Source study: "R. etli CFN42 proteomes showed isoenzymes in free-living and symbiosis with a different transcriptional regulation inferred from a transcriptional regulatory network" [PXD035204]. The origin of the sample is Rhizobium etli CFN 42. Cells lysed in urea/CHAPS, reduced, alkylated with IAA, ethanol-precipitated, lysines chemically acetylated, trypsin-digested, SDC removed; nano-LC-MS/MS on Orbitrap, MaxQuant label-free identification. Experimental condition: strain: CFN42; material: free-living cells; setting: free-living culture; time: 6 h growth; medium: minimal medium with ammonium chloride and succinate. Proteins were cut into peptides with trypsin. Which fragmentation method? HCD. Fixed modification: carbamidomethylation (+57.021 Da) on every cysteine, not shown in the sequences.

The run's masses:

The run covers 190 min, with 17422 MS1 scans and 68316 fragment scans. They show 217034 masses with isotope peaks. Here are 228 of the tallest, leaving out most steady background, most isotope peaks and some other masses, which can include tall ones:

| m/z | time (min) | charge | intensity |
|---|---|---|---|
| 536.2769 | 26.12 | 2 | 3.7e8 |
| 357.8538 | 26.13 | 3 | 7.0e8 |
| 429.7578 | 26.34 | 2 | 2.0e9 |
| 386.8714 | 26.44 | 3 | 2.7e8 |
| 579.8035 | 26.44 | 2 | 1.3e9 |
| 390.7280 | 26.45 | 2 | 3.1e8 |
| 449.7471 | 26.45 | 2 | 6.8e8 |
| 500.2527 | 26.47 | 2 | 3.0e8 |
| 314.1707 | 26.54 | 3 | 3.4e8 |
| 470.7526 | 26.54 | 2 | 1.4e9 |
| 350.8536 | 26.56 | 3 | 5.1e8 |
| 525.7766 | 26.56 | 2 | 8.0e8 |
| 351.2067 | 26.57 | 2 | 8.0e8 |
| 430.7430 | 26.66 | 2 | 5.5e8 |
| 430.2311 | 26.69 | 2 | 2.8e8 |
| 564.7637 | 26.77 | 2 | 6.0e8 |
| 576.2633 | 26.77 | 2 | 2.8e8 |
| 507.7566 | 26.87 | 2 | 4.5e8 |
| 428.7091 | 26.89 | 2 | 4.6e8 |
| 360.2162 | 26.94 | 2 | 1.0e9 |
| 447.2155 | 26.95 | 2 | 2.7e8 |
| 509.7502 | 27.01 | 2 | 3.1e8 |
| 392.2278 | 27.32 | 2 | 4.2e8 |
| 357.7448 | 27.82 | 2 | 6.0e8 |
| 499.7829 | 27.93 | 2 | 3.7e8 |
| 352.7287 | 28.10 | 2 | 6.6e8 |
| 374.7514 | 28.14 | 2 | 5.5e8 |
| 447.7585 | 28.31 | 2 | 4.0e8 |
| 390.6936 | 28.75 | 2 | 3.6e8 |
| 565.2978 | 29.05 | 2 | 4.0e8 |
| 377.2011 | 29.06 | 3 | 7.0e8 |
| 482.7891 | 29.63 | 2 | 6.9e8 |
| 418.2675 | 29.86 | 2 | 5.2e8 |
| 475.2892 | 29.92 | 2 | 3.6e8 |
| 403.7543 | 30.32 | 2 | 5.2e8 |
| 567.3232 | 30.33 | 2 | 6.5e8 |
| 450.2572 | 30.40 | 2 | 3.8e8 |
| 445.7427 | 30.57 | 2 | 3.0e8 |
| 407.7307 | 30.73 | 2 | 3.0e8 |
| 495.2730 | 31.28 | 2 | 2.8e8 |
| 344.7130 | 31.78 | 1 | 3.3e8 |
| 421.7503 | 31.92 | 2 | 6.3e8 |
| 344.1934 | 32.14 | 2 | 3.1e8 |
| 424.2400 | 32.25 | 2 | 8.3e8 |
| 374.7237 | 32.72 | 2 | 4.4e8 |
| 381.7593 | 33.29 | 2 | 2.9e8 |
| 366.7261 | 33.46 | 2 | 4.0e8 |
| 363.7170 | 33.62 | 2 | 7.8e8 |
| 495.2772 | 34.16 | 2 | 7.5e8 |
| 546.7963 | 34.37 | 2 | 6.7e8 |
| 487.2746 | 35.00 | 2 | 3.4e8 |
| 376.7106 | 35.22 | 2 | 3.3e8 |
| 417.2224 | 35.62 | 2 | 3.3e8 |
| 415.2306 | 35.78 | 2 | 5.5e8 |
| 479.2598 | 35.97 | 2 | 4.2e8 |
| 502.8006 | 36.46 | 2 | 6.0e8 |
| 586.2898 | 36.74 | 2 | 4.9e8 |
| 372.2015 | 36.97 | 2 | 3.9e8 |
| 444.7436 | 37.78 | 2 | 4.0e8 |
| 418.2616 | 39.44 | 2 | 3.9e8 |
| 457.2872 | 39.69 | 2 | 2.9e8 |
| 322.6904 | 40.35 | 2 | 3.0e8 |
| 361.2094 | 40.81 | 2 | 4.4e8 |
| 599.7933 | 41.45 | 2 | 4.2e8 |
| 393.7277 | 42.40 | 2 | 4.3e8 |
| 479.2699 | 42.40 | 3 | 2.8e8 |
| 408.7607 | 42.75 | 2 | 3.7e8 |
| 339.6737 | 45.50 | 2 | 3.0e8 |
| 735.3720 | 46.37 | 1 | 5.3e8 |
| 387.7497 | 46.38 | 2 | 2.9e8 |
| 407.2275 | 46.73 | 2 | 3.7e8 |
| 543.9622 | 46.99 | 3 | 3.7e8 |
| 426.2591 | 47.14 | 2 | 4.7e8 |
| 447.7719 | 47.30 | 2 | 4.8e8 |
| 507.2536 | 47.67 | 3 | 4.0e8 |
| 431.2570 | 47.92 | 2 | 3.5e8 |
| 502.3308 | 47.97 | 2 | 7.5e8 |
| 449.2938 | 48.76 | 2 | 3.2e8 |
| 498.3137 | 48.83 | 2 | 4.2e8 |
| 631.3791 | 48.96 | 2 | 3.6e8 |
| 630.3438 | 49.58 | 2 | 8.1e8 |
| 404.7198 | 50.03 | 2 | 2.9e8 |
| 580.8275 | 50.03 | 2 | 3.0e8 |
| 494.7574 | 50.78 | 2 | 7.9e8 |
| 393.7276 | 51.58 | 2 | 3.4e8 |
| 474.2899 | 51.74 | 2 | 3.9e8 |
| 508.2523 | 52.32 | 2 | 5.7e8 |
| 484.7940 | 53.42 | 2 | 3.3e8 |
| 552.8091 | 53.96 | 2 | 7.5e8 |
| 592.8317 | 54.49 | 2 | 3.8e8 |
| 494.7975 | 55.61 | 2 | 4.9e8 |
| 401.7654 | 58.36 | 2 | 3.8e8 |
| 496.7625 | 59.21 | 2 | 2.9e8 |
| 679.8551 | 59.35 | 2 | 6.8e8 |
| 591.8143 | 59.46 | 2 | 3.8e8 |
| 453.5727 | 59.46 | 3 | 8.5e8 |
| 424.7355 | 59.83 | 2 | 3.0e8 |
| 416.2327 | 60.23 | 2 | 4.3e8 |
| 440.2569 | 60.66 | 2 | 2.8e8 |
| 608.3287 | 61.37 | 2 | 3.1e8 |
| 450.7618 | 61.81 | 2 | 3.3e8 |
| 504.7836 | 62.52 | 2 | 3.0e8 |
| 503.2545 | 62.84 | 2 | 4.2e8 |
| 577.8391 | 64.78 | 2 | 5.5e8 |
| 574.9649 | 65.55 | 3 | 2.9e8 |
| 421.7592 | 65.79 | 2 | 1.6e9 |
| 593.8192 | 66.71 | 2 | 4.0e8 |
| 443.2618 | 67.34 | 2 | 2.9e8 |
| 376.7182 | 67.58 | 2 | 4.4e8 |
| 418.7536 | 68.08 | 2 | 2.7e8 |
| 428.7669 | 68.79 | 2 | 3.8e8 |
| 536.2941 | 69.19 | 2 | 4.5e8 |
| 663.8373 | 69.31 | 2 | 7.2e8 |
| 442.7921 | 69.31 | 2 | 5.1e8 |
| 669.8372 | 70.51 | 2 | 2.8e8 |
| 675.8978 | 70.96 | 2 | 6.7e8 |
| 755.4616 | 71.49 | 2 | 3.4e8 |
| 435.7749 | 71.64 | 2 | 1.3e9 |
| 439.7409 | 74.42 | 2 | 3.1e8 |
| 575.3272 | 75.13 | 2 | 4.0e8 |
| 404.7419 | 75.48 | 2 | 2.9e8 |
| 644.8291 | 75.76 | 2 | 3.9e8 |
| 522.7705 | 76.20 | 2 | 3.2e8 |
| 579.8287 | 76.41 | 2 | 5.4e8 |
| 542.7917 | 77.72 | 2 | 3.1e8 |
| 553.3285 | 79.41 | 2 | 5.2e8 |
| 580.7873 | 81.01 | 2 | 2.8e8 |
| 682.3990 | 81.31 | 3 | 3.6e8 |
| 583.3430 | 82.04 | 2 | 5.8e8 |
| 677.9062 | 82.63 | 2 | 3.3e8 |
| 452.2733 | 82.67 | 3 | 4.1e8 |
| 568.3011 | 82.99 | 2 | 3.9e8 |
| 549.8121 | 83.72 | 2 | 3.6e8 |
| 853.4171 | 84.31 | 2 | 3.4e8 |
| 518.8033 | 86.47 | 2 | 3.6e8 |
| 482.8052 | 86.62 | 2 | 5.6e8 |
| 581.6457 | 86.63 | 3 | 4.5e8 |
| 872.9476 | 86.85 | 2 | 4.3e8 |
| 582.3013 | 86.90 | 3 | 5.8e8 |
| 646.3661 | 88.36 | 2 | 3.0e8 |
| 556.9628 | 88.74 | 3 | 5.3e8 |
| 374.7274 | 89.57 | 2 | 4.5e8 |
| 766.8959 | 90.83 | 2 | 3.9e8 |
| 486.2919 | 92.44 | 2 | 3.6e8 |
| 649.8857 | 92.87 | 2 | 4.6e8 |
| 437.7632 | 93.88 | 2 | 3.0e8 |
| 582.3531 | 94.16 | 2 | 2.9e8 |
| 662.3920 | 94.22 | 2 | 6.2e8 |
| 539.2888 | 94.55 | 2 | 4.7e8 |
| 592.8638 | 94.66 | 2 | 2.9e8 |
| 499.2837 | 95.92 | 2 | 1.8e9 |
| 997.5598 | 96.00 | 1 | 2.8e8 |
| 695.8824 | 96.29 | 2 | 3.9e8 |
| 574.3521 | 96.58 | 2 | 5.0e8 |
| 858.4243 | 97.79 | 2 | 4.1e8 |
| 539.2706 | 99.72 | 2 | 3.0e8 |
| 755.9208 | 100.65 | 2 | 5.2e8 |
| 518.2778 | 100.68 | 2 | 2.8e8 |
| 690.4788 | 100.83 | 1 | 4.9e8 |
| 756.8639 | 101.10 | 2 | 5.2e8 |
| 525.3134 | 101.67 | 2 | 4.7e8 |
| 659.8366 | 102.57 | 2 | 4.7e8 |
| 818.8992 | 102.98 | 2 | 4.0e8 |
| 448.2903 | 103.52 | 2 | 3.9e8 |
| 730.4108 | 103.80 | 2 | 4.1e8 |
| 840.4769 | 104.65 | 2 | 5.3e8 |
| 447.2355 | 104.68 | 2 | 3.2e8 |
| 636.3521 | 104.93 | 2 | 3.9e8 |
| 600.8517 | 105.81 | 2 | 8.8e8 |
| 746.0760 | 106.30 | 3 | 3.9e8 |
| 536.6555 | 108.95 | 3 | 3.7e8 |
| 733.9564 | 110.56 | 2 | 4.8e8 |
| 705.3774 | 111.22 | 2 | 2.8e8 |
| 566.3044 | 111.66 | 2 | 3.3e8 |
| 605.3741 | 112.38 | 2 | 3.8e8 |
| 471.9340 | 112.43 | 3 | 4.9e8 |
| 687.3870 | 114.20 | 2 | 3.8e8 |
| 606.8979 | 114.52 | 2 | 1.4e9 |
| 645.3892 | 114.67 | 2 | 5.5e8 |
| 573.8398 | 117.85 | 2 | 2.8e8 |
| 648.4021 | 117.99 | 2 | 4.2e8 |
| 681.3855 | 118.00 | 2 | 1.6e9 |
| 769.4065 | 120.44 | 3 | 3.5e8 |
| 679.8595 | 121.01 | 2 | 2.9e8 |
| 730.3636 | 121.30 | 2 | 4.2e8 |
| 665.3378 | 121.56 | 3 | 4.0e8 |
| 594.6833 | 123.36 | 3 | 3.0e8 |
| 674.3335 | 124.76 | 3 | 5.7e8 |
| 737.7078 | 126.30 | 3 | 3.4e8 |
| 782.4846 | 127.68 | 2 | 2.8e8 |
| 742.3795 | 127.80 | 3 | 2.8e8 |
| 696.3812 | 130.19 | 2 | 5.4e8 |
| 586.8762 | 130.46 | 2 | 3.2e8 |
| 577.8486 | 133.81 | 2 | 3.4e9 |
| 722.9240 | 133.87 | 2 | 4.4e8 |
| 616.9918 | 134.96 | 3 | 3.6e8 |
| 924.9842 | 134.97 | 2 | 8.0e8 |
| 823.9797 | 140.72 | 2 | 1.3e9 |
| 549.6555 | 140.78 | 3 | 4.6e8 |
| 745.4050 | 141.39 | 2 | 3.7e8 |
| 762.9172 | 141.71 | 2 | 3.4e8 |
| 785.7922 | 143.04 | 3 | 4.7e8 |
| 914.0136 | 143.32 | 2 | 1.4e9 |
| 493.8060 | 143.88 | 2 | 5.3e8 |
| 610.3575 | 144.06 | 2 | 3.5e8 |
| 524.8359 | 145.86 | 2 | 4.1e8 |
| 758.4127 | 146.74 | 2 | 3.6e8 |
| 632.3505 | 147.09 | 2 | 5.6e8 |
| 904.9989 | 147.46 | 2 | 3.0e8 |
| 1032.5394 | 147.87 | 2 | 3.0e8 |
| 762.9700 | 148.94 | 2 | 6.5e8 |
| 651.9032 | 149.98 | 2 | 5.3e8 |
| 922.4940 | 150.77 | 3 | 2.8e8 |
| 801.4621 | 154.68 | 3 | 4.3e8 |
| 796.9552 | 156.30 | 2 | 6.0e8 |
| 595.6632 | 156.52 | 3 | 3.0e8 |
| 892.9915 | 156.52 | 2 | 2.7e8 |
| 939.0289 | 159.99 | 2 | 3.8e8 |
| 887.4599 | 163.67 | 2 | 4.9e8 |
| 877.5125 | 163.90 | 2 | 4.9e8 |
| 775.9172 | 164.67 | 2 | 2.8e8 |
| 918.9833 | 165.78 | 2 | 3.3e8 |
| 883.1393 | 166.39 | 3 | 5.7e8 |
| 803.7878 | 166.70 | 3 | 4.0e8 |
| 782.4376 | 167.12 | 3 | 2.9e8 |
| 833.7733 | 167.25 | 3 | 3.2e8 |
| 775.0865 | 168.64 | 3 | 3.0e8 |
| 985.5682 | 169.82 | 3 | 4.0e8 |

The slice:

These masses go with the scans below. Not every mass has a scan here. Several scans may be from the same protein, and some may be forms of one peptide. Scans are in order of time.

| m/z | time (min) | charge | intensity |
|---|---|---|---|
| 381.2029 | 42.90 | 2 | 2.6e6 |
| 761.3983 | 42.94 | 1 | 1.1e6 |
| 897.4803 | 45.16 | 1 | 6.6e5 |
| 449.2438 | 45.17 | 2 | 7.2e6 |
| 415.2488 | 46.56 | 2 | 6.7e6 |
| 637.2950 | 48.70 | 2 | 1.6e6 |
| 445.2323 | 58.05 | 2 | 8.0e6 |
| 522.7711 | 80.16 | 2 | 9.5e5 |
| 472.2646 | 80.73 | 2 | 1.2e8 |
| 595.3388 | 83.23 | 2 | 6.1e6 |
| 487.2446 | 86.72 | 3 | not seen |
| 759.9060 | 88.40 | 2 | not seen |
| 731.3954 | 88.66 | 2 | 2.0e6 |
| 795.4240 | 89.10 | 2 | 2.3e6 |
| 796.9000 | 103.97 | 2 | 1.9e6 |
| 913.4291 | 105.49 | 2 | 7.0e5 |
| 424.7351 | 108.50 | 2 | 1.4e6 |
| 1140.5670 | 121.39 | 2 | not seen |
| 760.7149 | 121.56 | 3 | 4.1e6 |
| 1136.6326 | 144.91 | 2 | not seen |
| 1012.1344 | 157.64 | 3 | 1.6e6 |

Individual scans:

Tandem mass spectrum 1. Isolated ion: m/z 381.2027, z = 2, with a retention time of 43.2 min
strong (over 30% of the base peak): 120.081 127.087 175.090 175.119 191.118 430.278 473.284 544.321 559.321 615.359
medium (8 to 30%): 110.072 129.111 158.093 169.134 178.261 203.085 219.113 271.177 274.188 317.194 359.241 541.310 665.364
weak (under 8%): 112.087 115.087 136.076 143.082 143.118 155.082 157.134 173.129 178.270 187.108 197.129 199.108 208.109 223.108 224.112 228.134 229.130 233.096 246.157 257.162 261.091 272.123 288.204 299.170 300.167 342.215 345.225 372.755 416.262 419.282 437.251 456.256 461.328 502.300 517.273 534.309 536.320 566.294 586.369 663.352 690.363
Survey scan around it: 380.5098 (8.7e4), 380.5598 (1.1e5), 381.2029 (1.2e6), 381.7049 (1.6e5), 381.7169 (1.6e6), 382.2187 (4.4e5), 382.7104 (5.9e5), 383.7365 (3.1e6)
Candidate peptides:
1. AMEAALR: 99%
Protein: 3-oxoacyl-[acyl-carrier-protein] synthase 2 (fabF2, Q2K8D2)
Peak annotations:
175.119  y1+
288.204  y2+
359.241  y3+
430.278  y4+
559.321  y5+
690.363  y6+
203.085  b2+
158.093  y1-NH3+
271.177  y2-NH3+
342.215  y3-NH3+
541.310  y5-H2O+
175.090  a2+
272.123  EAA internal
112.087  imm(R-NH3)
Likely also present: FAAGVAAR, charge 2, m/z 381.72; its peaks: b2+ 219.113, y2+ 246.157, y3+ 317.194, y4+ 416.262, y5+ 473.284, y6+ 544.321, y7+ 615.359

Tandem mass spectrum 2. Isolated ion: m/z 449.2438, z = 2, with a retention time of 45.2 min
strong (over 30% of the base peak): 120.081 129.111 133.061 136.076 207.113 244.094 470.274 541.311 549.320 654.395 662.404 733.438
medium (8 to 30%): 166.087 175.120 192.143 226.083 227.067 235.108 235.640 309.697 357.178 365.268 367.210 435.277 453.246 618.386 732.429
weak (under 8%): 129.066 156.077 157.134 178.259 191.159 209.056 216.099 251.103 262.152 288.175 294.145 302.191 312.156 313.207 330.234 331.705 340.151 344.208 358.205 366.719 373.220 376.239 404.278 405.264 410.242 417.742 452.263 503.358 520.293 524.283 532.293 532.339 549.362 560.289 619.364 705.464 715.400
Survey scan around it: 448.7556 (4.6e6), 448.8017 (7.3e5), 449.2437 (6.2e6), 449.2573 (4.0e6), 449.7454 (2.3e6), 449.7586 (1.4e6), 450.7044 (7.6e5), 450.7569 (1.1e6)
Candidate peptides:
1. DQIAPPTR: 99%
Protein: 3-oxoacyl-[acyl-carrier-protein] synthase 2 (fabF2, Q2K8D2)
Peak annotations:
175.120  y1+
373.220  y3+
470.274  y4+
235.640  y4++
541.311  y5+
654.395  y6+
244.094  b2+
357.178  b3+
452.263  y4-H2O+
453.246  y4-NH3+
524.283  y5-NH3+
262.152  y5-H2O++
226.083  b2-H2O+
227.067  b2-NH3+
340.151  b3-NH3+
216.099  a2+
410.242  QIAP internal

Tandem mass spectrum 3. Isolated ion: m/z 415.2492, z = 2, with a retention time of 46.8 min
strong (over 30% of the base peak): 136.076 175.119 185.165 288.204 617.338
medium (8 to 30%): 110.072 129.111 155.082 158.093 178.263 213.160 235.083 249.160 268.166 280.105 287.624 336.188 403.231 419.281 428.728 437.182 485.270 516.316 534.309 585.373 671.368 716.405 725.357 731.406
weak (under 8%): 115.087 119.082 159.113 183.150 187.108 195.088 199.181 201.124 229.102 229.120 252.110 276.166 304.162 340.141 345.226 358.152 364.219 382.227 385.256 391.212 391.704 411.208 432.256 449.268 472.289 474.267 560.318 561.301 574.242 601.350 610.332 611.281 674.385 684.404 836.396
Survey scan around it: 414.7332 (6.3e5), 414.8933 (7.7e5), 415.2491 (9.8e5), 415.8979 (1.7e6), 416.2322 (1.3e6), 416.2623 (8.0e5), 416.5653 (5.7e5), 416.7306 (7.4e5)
Candidate peptides:
1. LVGGASGLR: 99%
Protein: 3-oxoacyl-[acyl-carrier-protein] synthase 2 (fabF2, Q2K8D2)
Peak annotations:
175.119  y1+
288.204  y2+
345.226  y3+
432.256  y4+
560.318  y6+
617.338  y7+
716.405  y8+
213.160  b2+
485.270  b6+
158.093  y1-NH3+
185.165  a2+

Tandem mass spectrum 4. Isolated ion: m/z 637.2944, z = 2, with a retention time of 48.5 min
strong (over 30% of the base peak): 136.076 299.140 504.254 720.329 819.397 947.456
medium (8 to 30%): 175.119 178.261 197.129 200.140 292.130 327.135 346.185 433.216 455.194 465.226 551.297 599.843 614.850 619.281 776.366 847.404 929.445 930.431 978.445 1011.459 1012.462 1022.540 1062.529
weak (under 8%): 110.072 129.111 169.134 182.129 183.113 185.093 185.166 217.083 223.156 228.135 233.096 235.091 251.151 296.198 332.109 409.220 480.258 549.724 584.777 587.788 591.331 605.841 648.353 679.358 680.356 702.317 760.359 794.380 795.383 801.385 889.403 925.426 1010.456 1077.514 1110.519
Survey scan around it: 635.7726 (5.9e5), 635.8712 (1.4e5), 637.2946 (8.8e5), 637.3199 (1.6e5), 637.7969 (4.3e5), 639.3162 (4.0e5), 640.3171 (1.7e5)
Candidate peptides:
1. YYQVTDASGNR: 99%
Protein: histidine kinase (feuQ, Q2KAP4)
Peak annotations:
175.119  y1+
346.185  y3+
433.216  y4+
504.254  y5+
619.281  y6+
720.329  y7+
819.397  y8+
947.456  y9+
1110.519  y10+
327.135  b2+
455.194  b3+
702.317  y7-H2O+
801.385  y8-H2O+
929.445  y9-H2O+
930.431  y9-NH3+
465.226  y9-H2O++
299.140  a2+
200.140  QV-CO internal
217.083  TD internal
228.135  QV internal
292.130  YQ internal
136.076  imm(Y)
Likely also present: EMSEDQAAAYR, charge 2, m/z 635.77; its peaks: y3+ 409.220, y4+ 480.258, y5+ 551.297, y6+ 679.358, y7+ 794.380, y9+ 1010.456

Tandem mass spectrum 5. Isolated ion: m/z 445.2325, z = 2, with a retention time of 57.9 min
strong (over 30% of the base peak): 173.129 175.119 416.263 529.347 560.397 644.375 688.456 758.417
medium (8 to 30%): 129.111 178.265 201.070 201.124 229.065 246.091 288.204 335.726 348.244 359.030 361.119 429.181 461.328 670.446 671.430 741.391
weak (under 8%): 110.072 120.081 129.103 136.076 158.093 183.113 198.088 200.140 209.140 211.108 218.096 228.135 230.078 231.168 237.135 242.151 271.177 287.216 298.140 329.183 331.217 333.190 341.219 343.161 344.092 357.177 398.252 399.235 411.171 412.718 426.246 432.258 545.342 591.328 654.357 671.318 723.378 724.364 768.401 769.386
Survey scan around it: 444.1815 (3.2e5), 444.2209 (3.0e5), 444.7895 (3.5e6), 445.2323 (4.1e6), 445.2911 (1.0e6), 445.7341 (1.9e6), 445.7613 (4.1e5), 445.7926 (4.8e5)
Candidate peptides:
1. MNDIQLR: 99%
Protein: Hypothetical conserved protein (RHE_PD00022, Q8KKV1)
Peak annotations:
175.119  y1+
288.204  y2+
416.263  y3+
529.347  y4+
644.375  y5+
758.417  y6+
246.091  b2+
361.119  b3+
158.093  y1-NH3+
271.177  y2-NH3+
398.252  y3-H2O+
399.235  y3-NH3+
741.391  y6-NH3+
229.065  b2-NH3+
344.092  b3-NH3+
218.096  a2+
343.161  NDI internal
357.177  DIQ internal

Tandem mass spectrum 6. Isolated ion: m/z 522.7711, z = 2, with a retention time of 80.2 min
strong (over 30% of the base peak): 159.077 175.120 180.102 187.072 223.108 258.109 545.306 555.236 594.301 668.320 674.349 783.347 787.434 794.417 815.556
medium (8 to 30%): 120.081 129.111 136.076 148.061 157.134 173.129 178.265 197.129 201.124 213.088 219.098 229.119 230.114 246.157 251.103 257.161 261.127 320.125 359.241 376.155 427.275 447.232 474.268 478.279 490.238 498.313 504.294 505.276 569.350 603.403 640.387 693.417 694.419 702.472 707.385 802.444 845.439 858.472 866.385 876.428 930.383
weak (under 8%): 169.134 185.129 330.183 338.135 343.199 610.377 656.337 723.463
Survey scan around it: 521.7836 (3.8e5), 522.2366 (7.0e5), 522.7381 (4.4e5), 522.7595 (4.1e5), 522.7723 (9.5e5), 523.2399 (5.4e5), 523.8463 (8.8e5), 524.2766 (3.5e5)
Candidate peptides:
1. DAALEADAIR: 99%
Protein: Hypothetical conserved protein (RHE_PD00022, Q8KKV1)
Peak annotations:
175.120  y1+
359.241  y3+
474.268  y4+
545.306  y5+
674.349  y6+
787.434  y7+
858.472  y8+
187.072  b2+
258.109  b3+
656.337  y6-H2O+
159.077  a2+
230.114  a3+
Likely also present: LM[Oxidation]DLGCYR, charge 2, m/z 522.24; its peaks: b2+ 261.127, b3+ 376.155, y4+ 555.236, y5+ 668.320, y6+ 783.347, y7+ 930.383

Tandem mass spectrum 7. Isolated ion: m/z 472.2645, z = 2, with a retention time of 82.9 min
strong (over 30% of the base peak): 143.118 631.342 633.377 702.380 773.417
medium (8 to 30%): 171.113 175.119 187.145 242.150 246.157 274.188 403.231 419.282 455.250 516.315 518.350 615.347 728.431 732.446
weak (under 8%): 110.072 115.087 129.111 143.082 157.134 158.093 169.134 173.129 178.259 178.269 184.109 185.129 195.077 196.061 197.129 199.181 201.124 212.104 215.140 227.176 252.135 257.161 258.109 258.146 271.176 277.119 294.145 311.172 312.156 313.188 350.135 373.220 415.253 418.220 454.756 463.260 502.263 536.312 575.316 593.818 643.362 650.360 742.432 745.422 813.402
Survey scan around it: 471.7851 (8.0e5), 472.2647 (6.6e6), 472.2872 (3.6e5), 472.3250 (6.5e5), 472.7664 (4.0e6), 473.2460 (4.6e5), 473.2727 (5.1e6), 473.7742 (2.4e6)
Candidate peptides:
1. GIAADIEVR: 99%
Protein: Hypothetical conserved protein (RHE_PD00022, Q8KKV1)
Peak annotations:
175.119  y1+
274.188  y2+
403.231  y3+
516.315  y4+
631.342  y5+
702.380  y6+
773.417  y7+
171.113  b2+
242.150  b3+
313.188  b4+
158.093  y1-NH3+
257.161  y2-NH3+
143.118  a2+
463.260  prec-H2O++
115.087  AA-CO internal
143.082  AA internal
157.134  IA-CO internal
185.129  IA internal
258.109  AAD internal

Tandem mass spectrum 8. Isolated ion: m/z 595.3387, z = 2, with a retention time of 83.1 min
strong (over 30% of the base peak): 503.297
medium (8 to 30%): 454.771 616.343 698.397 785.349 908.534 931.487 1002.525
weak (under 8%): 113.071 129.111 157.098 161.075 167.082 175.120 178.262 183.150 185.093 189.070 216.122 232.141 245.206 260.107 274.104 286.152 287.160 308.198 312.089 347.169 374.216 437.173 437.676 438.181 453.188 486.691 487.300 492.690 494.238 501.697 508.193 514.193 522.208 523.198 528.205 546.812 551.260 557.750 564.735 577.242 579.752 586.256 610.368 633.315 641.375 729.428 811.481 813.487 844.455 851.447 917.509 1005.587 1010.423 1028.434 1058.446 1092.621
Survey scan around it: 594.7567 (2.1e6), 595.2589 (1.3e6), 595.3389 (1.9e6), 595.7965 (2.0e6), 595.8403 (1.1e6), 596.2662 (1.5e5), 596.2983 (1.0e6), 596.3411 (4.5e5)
Candidate peptides:
1. PSPPIGPALGQR: 99%
Protein: Large ribosomal subunit protein uL11 (rplK, Q2K9M8)
Peak annotations:
175.120  y1+
641.375  y6+
698.397  y7+
811.481  y8+
908.534  y9+
454.771  y9++
1005.587  y10+
503.297  y10++
1092.621  y11+
546.812  y11++
185.093  b2+
286.152  y2-NH3+
167.082  b2-H2O+
157.098  a2+
308.198  PPI internal

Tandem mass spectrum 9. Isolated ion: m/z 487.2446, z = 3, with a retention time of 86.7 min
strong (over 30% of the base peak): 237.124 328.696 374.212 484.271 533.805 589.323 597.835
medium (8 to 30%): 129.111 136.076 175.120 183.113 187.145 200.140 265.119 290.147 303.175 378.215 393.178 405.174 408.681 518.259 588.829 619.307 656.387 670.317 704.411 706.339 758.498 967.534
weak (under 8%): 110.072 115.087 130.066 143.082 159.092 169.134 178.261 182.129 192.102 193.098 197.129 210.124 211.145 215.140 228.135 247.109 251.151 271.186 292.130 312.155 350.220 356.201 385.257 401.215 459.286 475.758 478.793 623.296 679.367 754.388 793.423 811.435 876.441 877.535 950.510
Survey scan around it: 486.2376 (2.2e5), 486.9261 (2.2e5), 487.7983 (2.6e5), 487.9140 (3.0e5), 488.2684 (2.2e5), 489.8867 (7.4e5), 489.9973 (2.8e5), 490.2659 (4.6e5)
Candidate peptides:
1. AAWSAPGISTLDDR: 99%
Protein: Hypothetical conserved protein (RHE_PD00022, Q8KKV1)
Peak annotations:
175.120  y1+
290.147  y2+
405.174  y3+
518.259  y4+
619.307  y5+
706.339  y6+
876.441  y8+
143.082  b2+
754.388  b8+
623.296  b7-H2O+
115.087  a2+
159.092  imm(W)

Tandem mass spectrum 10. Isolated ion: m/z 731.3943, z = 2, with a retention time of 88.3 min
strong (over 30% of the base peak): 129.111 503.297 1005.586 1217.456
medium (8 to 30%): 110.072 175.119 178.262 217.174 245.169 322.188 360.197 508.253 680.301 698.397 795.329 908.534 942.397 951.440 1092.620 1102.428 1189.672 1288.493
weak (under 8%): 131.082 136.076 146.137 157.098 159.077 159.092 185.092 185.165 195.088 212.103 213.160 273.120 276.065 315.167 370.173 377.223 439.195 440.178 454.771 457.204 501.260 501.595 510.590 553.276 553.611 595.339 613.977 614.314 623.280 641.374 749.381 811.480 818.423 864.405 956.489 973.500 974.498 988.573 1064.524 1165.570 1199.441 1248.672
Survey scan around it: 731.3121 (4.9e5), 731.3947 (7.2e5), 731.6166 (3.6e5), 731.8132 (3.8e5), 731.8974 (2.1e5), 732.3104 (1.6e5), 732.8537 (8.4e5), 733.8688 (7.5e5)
Relative to scan 8, this peptide measures about 272.11 Da heavier. The peaks in common include that scan's y6+, y7+, y8+, y9+, y9++, y10+, y10++ and y11+. Moved by the same mass: that scan's b2+ to 457.204 (b5+ here).
Candidate peptides:
1. SANPSPPIGPALGQR: 99%
Protein: Large ribosomal subunit protein uL11 (rplK, Q2K9M8)
Peak annotations:
175.119  y1+
360.197  y3+
641.374  y6+
698.397  y7+
811.480  y8+
908.534  y9+
454.771  y9++
1005.586  y10+
503.297  y10++
1092.620  y11+
1189.672  y12+
595.339  y12++
159.077  b2+
273.120  b3+
370.173  b4+
457.204  b5+
439.195  b5-H2O+
440.178  b5-NH3+
131.082  a2+
157.098  PS-CO internal
185.092  PS internal
212.103  NP internal

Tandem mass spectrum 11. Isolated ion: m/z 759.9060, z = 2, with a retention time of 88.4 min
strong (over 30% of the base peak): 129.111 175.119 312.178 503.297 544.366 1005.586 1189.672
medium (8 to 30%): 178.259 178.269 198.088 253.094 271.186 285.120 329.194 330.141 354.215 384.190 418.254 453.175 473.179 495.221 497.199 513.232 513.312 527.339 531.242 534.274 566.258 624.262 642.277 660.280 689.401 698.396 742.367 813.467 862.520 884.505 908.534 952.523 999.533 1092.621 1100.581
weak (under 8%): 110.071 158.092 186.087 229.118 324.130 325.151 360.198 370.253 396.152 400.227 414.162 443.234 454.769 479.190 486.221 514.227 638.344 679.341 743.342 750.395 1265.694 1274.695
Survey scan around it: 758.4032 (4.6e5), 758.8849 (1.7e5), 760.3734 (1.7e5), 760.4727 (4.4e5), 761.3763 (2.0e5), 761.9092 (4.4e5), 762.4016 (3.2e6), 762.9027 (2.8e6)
Compared with scan 10, the neutral mass is about 57.02 Da heavier. Recurring here: scan 10's y3+, y7+, y9+, y9++, y10+, y10++, y11+ and y12+. Moved by the same mass: scan 10's b3+ to 330.141 (b4+ here), b5+ to 514.227 (b6+ here).
Candidate peptides:
1. GSANPSPPIGPALGQR: 90%
Protein: Large ribosomal subunit protein uL11 (rplK, Q2K9M8)
Peak annotations:
175.119  y1+
360.198  y3+
698.396  y7+
908.534  y9+
454.769  y9++
1005.586  y10+
503.297  y10++
1092.621  y11+
1189.672  y12+
330.141  b4+
514.227  b6+
158.092  y1-NH3+
198.088  b3-H2O+
497.199  b6-NH3+
186.087  AN internal

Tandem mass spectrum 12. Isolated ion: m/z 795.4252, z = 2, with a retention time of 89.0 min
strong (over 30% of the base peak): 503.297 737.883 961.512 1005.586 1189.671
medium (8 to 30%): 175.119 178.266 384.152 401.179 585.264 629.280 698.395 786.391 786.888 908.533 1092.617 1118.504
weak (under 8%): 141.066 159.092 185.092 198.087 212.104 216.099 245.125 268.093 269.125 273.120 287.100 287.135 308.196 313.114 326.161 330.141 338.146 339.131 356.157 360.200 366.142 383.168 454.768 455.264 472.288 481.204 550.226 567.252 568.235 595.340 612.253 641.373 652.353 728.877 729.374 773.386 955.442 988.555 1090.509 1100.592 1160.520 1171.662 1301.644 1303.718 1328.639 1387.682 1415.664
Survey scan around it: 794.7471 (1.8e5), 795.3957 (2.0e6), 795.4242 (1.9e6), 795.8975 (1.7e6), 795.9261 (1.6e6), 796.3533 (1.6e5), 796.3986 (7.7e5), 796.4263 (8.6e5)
Compared with scan 11, this peptide measures about 71.04 Da heavier. The peaks in common include scan 11's y3+, y7+, y9+, y9++, y10+, y10++, y11+ and y12+. Shifted by that mass: scan 11's b4+ to 401.179 (b5+ here), b6+ to 585.264 (b7+ here).
Candidate peptides:
1. AGSANPSPPIGPALGQR: 99%
Protein: Large ribosomal subunit protein uL11 (rplK, Q2K9M8)
Peak annotations:
175.119  y1+
360.200  y3+
641.373  y6+
698.395  y7+
908.533  y9+
454.768  y9++
1005.586  y10+
503.297  y10++
1092.617  y11+
1189.671  y12+
595.340  y12++
1303.718  y13+
216.099  b3+
287.135  b4+
401.179  b5+
585.264  b7+
988.555  y10-NH3+
1171.662  y12-H2O+
198.087  b3-H2O+
269.125  b4-H2O+
383.168  b5-H2O+
384.152  b5-NH3+
481.204  b6-NH3+
567.252  b7-H2O+
568.235  b7-NH3+
185.092  PS internal
212.104  NP internal
273.120  SAN internal
308.196  PPI internal
330.141  GSAN internal
Likely also present: DGNWRPGTAYPLSR, charge 2, m/z 795.39; its peaks: b3+ 287.100, y4+ 472.288, b5+ 629.280, b9+ 955.442, y9+ 961.512, b10+ 1118.504, b12+ 1328.639, b13+ 1415.664

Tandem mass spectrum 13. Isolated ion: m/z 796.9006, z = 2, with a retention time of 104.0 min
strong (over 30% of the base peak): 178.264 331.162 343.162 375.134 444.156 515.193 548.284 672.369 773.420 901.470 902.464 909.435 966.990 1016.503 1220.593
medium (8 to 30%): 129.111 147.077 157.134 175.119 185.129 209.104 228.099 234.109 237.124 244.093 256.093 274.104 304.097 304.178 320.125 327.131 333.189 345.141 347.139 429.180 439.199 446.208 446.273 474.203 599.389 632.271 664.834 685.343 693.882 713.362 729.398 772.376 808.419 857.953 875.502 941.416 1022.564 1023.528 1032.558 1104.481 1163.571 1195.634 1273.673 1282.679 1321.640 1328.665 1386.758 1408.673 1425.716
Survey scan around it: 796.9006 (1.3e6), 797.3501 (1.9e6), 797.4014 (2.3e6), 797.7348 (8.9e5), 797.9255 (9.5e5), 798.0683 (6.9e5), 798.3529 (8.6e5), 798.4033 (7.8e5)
Candidate peptides:
1. ALSTGFNETPELASR: 99%
Protein: 3-oxoacyl-[acyl-carrier-protein] synthase 2 (fabF2, Q2K8D2)
Peak annotations:
175.119  y1+
333.189  y3+
446.273  y4+
672.369  y6+
773.420  y7+
902.464  y8+
1016.503  y9+
1163.571  y10+
1220.593  y11+
1321.640  y12+
1408.673  y13+
185.129  b2+
157.134  a2+
327.131  NET-H2O internal
345.141  NET internal

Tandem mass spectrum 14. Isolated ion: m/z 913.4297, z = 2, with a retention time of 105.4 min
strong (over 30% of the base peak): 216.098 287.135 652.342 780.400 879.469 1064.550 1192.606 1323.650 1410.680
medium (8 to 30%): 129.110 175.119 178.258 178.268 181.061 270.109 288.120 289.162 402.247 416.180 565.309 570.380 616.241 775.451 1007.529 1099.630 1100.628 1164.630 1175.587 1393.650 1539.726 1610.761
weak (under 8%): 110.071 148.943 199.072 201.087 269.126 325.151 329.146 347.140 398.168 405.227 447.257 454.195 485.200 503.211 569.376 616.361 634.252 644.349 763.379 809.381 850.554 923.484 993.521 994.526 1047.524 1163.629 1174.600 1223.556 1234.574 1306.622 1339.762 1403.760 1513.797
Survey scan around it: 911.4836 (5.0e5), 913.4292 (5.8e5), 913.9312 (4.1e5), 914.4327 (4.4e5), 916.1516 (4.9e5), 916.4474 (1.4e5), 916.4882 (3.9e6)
Candidate peptides:
1. SQAESMQGQVQSYLNR: 99%
Protein: histidine kinase (feuQ, Q2KAP4)
Peak annotations:
175.119  y1+
289.162  y2+
402.247  y3+
565.309  y4+
652.342  y5+
780.400  y6+
879.469  y7+
1007.529  y8+
1064.550  y9+
1192.606  y10+
1323.650  y11+
1410.680  y12+
1539.726  y13+
1610.761  y14+
216.098  b2+
287.135  b3+
416.180  b4+
503.211  b5+
634.252  b6+
763.379  y6-NH3+
1047.524  y9-NH3+
1174.600  y10-H2O+
1175.587  y10-NH3+
1306.622  y11-NH3+
1393.650  y12-NH3+
199.072  b2-NH3+
269.126  b3-H2O+
270.109  b3-NH3+
398.168  b4-H2O+
485.200  b5-H2O+
616.241  b6-H2O+
201.087  AE internal
288.120  AES internal
329.146  QAE internal
347.140  SMQ internal

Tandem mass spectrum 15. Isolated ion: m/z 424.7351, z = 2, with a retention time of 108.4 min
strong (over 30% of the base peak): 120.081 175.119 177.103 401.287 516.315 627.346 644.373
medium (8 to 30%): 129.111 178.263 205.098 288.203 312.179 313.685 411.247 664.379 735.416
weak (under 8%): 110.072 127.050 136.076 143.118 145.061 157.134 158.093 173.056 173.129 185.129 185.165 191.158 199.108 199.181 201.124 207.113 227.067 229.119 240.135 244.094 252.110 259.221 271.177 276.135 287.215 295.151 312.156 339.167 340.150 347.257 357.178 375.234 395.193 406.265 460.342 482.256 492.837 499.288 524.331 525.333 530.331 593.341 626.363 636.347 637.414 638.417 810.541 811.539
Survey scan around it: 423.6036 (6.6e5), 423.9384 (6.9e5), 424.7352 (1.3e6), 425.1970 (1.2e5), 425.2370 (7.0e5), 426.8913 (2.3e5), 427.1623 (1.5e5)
Candidate peptides:
1. GFQDLLR: 95%
Protein: histidine kinase (feuQ, Q2KAP4)
Peak annotations:
175.119  y1+
288.203  y2+
401.287  y3+
516.315  y4+
644.373  y5+
205.098  b2+
158.093  y1-NH3+
271.177  y2-NH3+
499.288  y4-NH3+
626.363  y5-H2O+
627.346  y5-NH3+
313.685  y5-H2O++
177.103  a2+
201.124  DL-CO internal
229.119  DL internal
244.094  QD internal
276.135  FQ internal
357.178  QDL internal
120.081  imm(F)

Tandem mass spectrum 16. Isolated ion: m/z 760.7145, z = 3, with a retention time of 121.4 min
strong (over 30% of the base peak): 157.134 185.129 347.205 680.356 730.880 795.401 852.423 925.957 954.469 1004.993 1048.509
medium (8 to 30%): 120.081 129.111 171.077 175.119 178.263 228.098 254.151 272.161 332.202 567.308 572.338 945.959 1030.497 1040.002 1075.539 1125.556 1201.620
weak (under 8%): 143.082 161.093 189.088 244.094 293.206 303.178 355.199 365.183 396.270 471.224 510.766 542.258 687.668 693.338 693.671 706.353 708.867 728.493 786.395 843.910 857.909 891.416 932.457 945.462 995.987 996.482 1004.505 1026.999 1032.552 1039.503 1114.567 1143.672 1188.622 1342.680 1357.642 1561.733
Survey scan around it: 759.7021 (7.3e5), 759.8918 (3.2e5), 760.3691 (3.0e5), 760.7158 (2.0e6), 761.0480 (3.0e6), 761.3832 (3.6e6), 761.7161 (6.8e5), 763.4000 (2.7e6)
Candidate peptides:
1. ALSTGFNETPELASRPFDTAR: 99%
Protein: 3-oxoacyl-[acyl-carrier-protein] synthase 2 (fabF2, Q2K8D2)
Peak annotations:
175.119  y1+
347.205  y3+
706.353  y6+
510.766  y9++
567.308  y10++
680.356  y12++
730.880  y13++
795.401  y14++
852.423  y15++
925.957  y16++
954.469  y17++
1004.993  y18++
1048.509  y19++
185.129  b2+
272.161  b3+
932.457  y8-NH3+
1342.680  y12-NH3+
786.395  y14-H2O++
843.910  y15-NH3++
945.462  y17-H2O++
945.959  y17-NH3++
995.987  y18-H2O++
996.482  y18-NH3++
1039.503  y19-H2O++
1040.002  y19-NH3++
254.151  b3-H2O+
355.199  b4-H2O+
157.134  a2+
161.093  ST-CO internal
171.077  ST-H2O internal
189.088  ST internal
244.094  NE internal
120.081  imm(F)

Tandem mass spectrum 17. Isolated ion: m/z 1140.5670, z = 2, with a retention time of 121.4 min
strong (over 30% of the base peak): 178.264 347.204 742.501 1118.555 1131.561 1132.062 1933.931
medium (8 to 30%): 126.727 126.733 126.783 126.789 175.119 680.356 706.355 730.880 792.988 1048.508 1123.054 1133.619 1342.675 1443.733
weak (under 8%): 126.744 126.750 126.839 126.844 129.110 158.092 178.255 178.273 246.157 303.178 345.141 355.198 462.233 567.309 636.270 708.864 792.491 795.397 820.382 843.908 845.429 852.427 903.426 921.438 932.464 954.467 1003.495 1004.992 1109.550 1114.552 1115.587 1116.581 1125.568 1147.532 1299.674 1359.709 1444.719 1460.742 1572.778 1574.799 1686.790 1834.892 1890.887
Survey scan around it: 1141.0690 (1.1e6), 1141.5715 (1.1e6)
The same neutral mass as scan 16, in a different charge state and at about the same time. The peaks in common include scan 16's y10++, y12++, y13++, y14++, y15++, y17++, y18++ and y19++.
Candidate peptides:
1. ALSTGFNETPELASRPFDTAR: 99%
Protein: 3-oxoacyl-[acyl-carrier-protein] synthase 2 (fabF2, Q2K8D2)
Peak annotations:
175.119  y1+
246.157  y2+
347.204  y3+
462.233  y4+
706.355  y6+
1133.619  y10+
567.309  y10++
1359.709  y12+
680.356  y12++
1460.742  y13+
730.880  y13++
795.397  y14++
852.427  y15++
954.467  y17++
1004.992  y18++
1048.508  y19++
820.382  b8+
921.438  b9+
1147.532  b11+
1574.799  b15+
1933.931  b18+
158.092  y1-NH3+
845.429  y7-NH3+
932.464  y8-NH3+
1003.495  y9-NH3+
1115.587  y10-H2O+
1116.581  y10-NH3+
1342.675  y12-NH3+
1443.733  y13-NH3+
1572.778  y14-NH3+
843.908  y15-NH3++
1890.887  y17-NH3+
355.198  b4-H2O+
903.426  b9-H2O+
1131.561  prec-H2O++
1132.062  prec-NH3++
345.141  NET internal

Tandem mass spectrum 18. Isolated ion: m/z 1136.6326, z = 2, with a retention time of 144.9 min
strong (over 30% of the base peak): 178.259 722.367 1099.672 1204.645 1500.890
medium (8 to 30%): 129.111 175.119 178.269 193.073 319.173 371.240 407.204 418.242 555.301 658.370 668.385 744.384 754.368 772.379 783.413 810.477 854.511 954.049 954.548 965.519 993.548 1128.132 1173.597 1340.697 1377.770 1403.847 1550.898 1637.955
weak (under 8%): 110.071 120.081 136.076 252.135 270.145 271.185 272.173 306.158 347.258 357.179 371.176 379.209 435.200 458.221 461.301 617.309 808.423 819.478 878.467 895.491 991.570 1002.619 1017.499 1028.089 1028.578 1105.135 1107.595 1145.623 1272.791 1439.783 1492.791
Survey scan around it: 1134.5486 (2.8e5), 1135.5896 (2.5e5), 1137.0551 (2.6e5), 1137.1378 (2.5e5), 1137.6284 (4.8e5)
Candidate peptides: unassigned

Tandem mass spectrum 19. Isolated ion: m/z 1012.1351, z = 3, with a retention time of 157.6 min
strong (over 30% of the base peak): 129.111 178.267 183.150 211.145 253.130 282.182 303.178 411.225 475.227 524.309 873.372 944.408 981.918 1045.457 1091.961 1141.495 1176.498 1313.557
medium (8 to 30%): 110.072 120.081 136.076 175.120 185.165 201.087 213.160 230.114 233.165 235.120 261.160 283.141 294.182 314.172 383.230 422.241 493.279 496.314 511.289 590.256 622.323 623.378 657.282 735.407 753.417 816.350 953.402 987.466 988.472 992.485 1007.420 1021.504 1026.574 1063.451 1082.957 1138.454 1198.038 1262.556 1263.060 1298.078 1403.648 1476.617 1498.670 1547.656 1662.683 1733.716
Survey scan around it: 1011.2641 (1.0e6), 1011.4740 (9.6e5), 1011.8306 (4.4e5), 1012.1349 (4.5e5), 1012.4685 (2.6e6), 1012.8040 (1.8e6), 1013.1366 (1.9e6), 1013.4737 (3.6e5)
Candidate peptides:
1. GATPLAELVGYGTAADAYHMTAGPEDGDGAR: 60%
2. GATPIAELVGYGTAADAYHMTAGPEDGDGAR: 35%
Mass alone cannot separate the I and L versions.
Protein: 3-oxoacyl-[acyl-carrier-protein] synthase 2 (fabF2, Q2K8D2)
Peak annotations for the leading candidate:
175.120  y1+
303.178  y3+
475.227  y5+
590.256  y6+
816.350  y8+
873.372  y9+
944.408  y10+
1045.457  y11+
1176.498  y12+
1313.557  y13+
657.282  y13++
1476.617  y14+
1547.656  y15+
1662.683  y16+
1733.716  y17+
953.402  y19++
981.918  y20++
1063.451  y21++
1091.961  y22++
1141.495  y23++
1198.038  y24++
1262.556  y25++
1298.078  y26++
230.114  b3+
511.289  b6+
753.417  b8+
1082.957  y22-H2O++
422.241  b5-H2O+
493.279  b6-H2O+
622.323  b7-H2O+
735.407  b8-H2O+
183.150  PL-CO internal
185.165  LV-CO internal
201.087  AE internal
211.145  PL internal
213.160  LV internal
282.182  PLA internal
314.172  LAE internal
383.230  ATPL internal
411.225  PLAE internal
524.309  PLAEL internal
623.378  PLAELV internal
110.072  imm(H)
136.076  imm(Y)
1263.060  y25++ isotope

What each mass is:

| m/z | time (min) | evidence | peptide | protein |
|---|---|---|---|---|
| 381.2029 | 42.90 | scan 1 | AMEAALR | fabF2 |
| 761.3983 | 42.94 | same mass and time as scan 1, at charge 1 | AMEAALR | fabF2 |
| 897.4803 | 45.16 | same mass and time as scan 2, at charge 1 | DQIAPPTR | fabF2 |
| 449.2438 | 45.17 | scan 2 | DQIAPPTR | fabF2 |
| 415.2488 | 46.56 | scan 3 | LVGGASGLR | fabF2 |
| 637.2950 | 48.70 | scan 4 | YYQVTDASGNR | feuQ |
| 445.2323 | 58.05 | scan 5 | MNDIQLR | Hypothetical conserved protein (Q8KKV1) |
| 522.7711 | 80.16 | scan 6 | DAALEADAIR | Hypothetical conserved protein (Q8KKV1) |
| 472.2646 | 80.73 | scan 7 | GIAADIEVR | Hypothetical conserved protein (Q8KKV1) |
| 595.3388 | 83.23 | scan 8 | PSPPIGPALGQR | rplK |
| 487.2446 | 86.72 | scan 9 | AAWSAPGISTLDDR | Hypothetical conserved protein (Q8KKV1) |
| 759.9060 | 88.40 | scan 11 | GSANPSPPIGPALGQR | rplK |
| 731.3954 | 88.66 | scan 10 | SANPSPPIGPALGQR | rplK |
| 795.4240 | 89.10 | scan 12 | AGSANPSPPIGPALGQR | rplK |
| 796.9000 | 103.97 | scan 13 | ALSTGFNETPELASR | fabF2 |
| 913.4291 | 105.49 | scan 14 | SQAESMQGQVQSYLNR | feuQ |
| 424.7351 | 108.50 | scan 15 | GFQDLLR | feuQ |
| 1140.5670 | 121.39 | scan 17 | ALSTGFNETPELASRPFDTAR | fabF2 |
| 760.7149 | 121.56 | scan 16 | ALSTGFNETPELASRPFDTAR | fabF2 |
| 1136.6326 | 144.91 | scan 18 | unknown | - |
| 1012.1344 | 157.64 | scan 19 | GATPLAELVGYGTAADAYHMTAGPEDGDGAR (I or L uncertain) | fabF2 |

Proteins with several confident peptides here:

- Scans 1, 2, 3, 13, 16, 17 and 19: 6 peptides of 3-oxoacyl-[acyl-carrier-protein] synthase 2 (fabF2, Q2K8D2). These scans cover residues 26-34, 215-235, 259-289, 291-297 and 367-374 of its 421 residues.
- Scans 4, 14 and 15: 3 peptides of histidine kinase (feuQ, Q2KAP4). These scans cover residues 40-46, 124-134 and 281-296 of its 467 residues.
- Scans 5, 6, 7 and 9: 4 peptides of Hypothetical conserved protein (RHE_PD00022, Q8KKV1). These scans cover residues 1-7, 61-69, 163-172 and 198-211 of its 215 residues.
- Scans 8, 10, 11 and 12: 4 peptides of Large ribosomal subunit protein uL11 (rplK, Q2K9M8). These scans cover residues 15-31 of its 143 residues.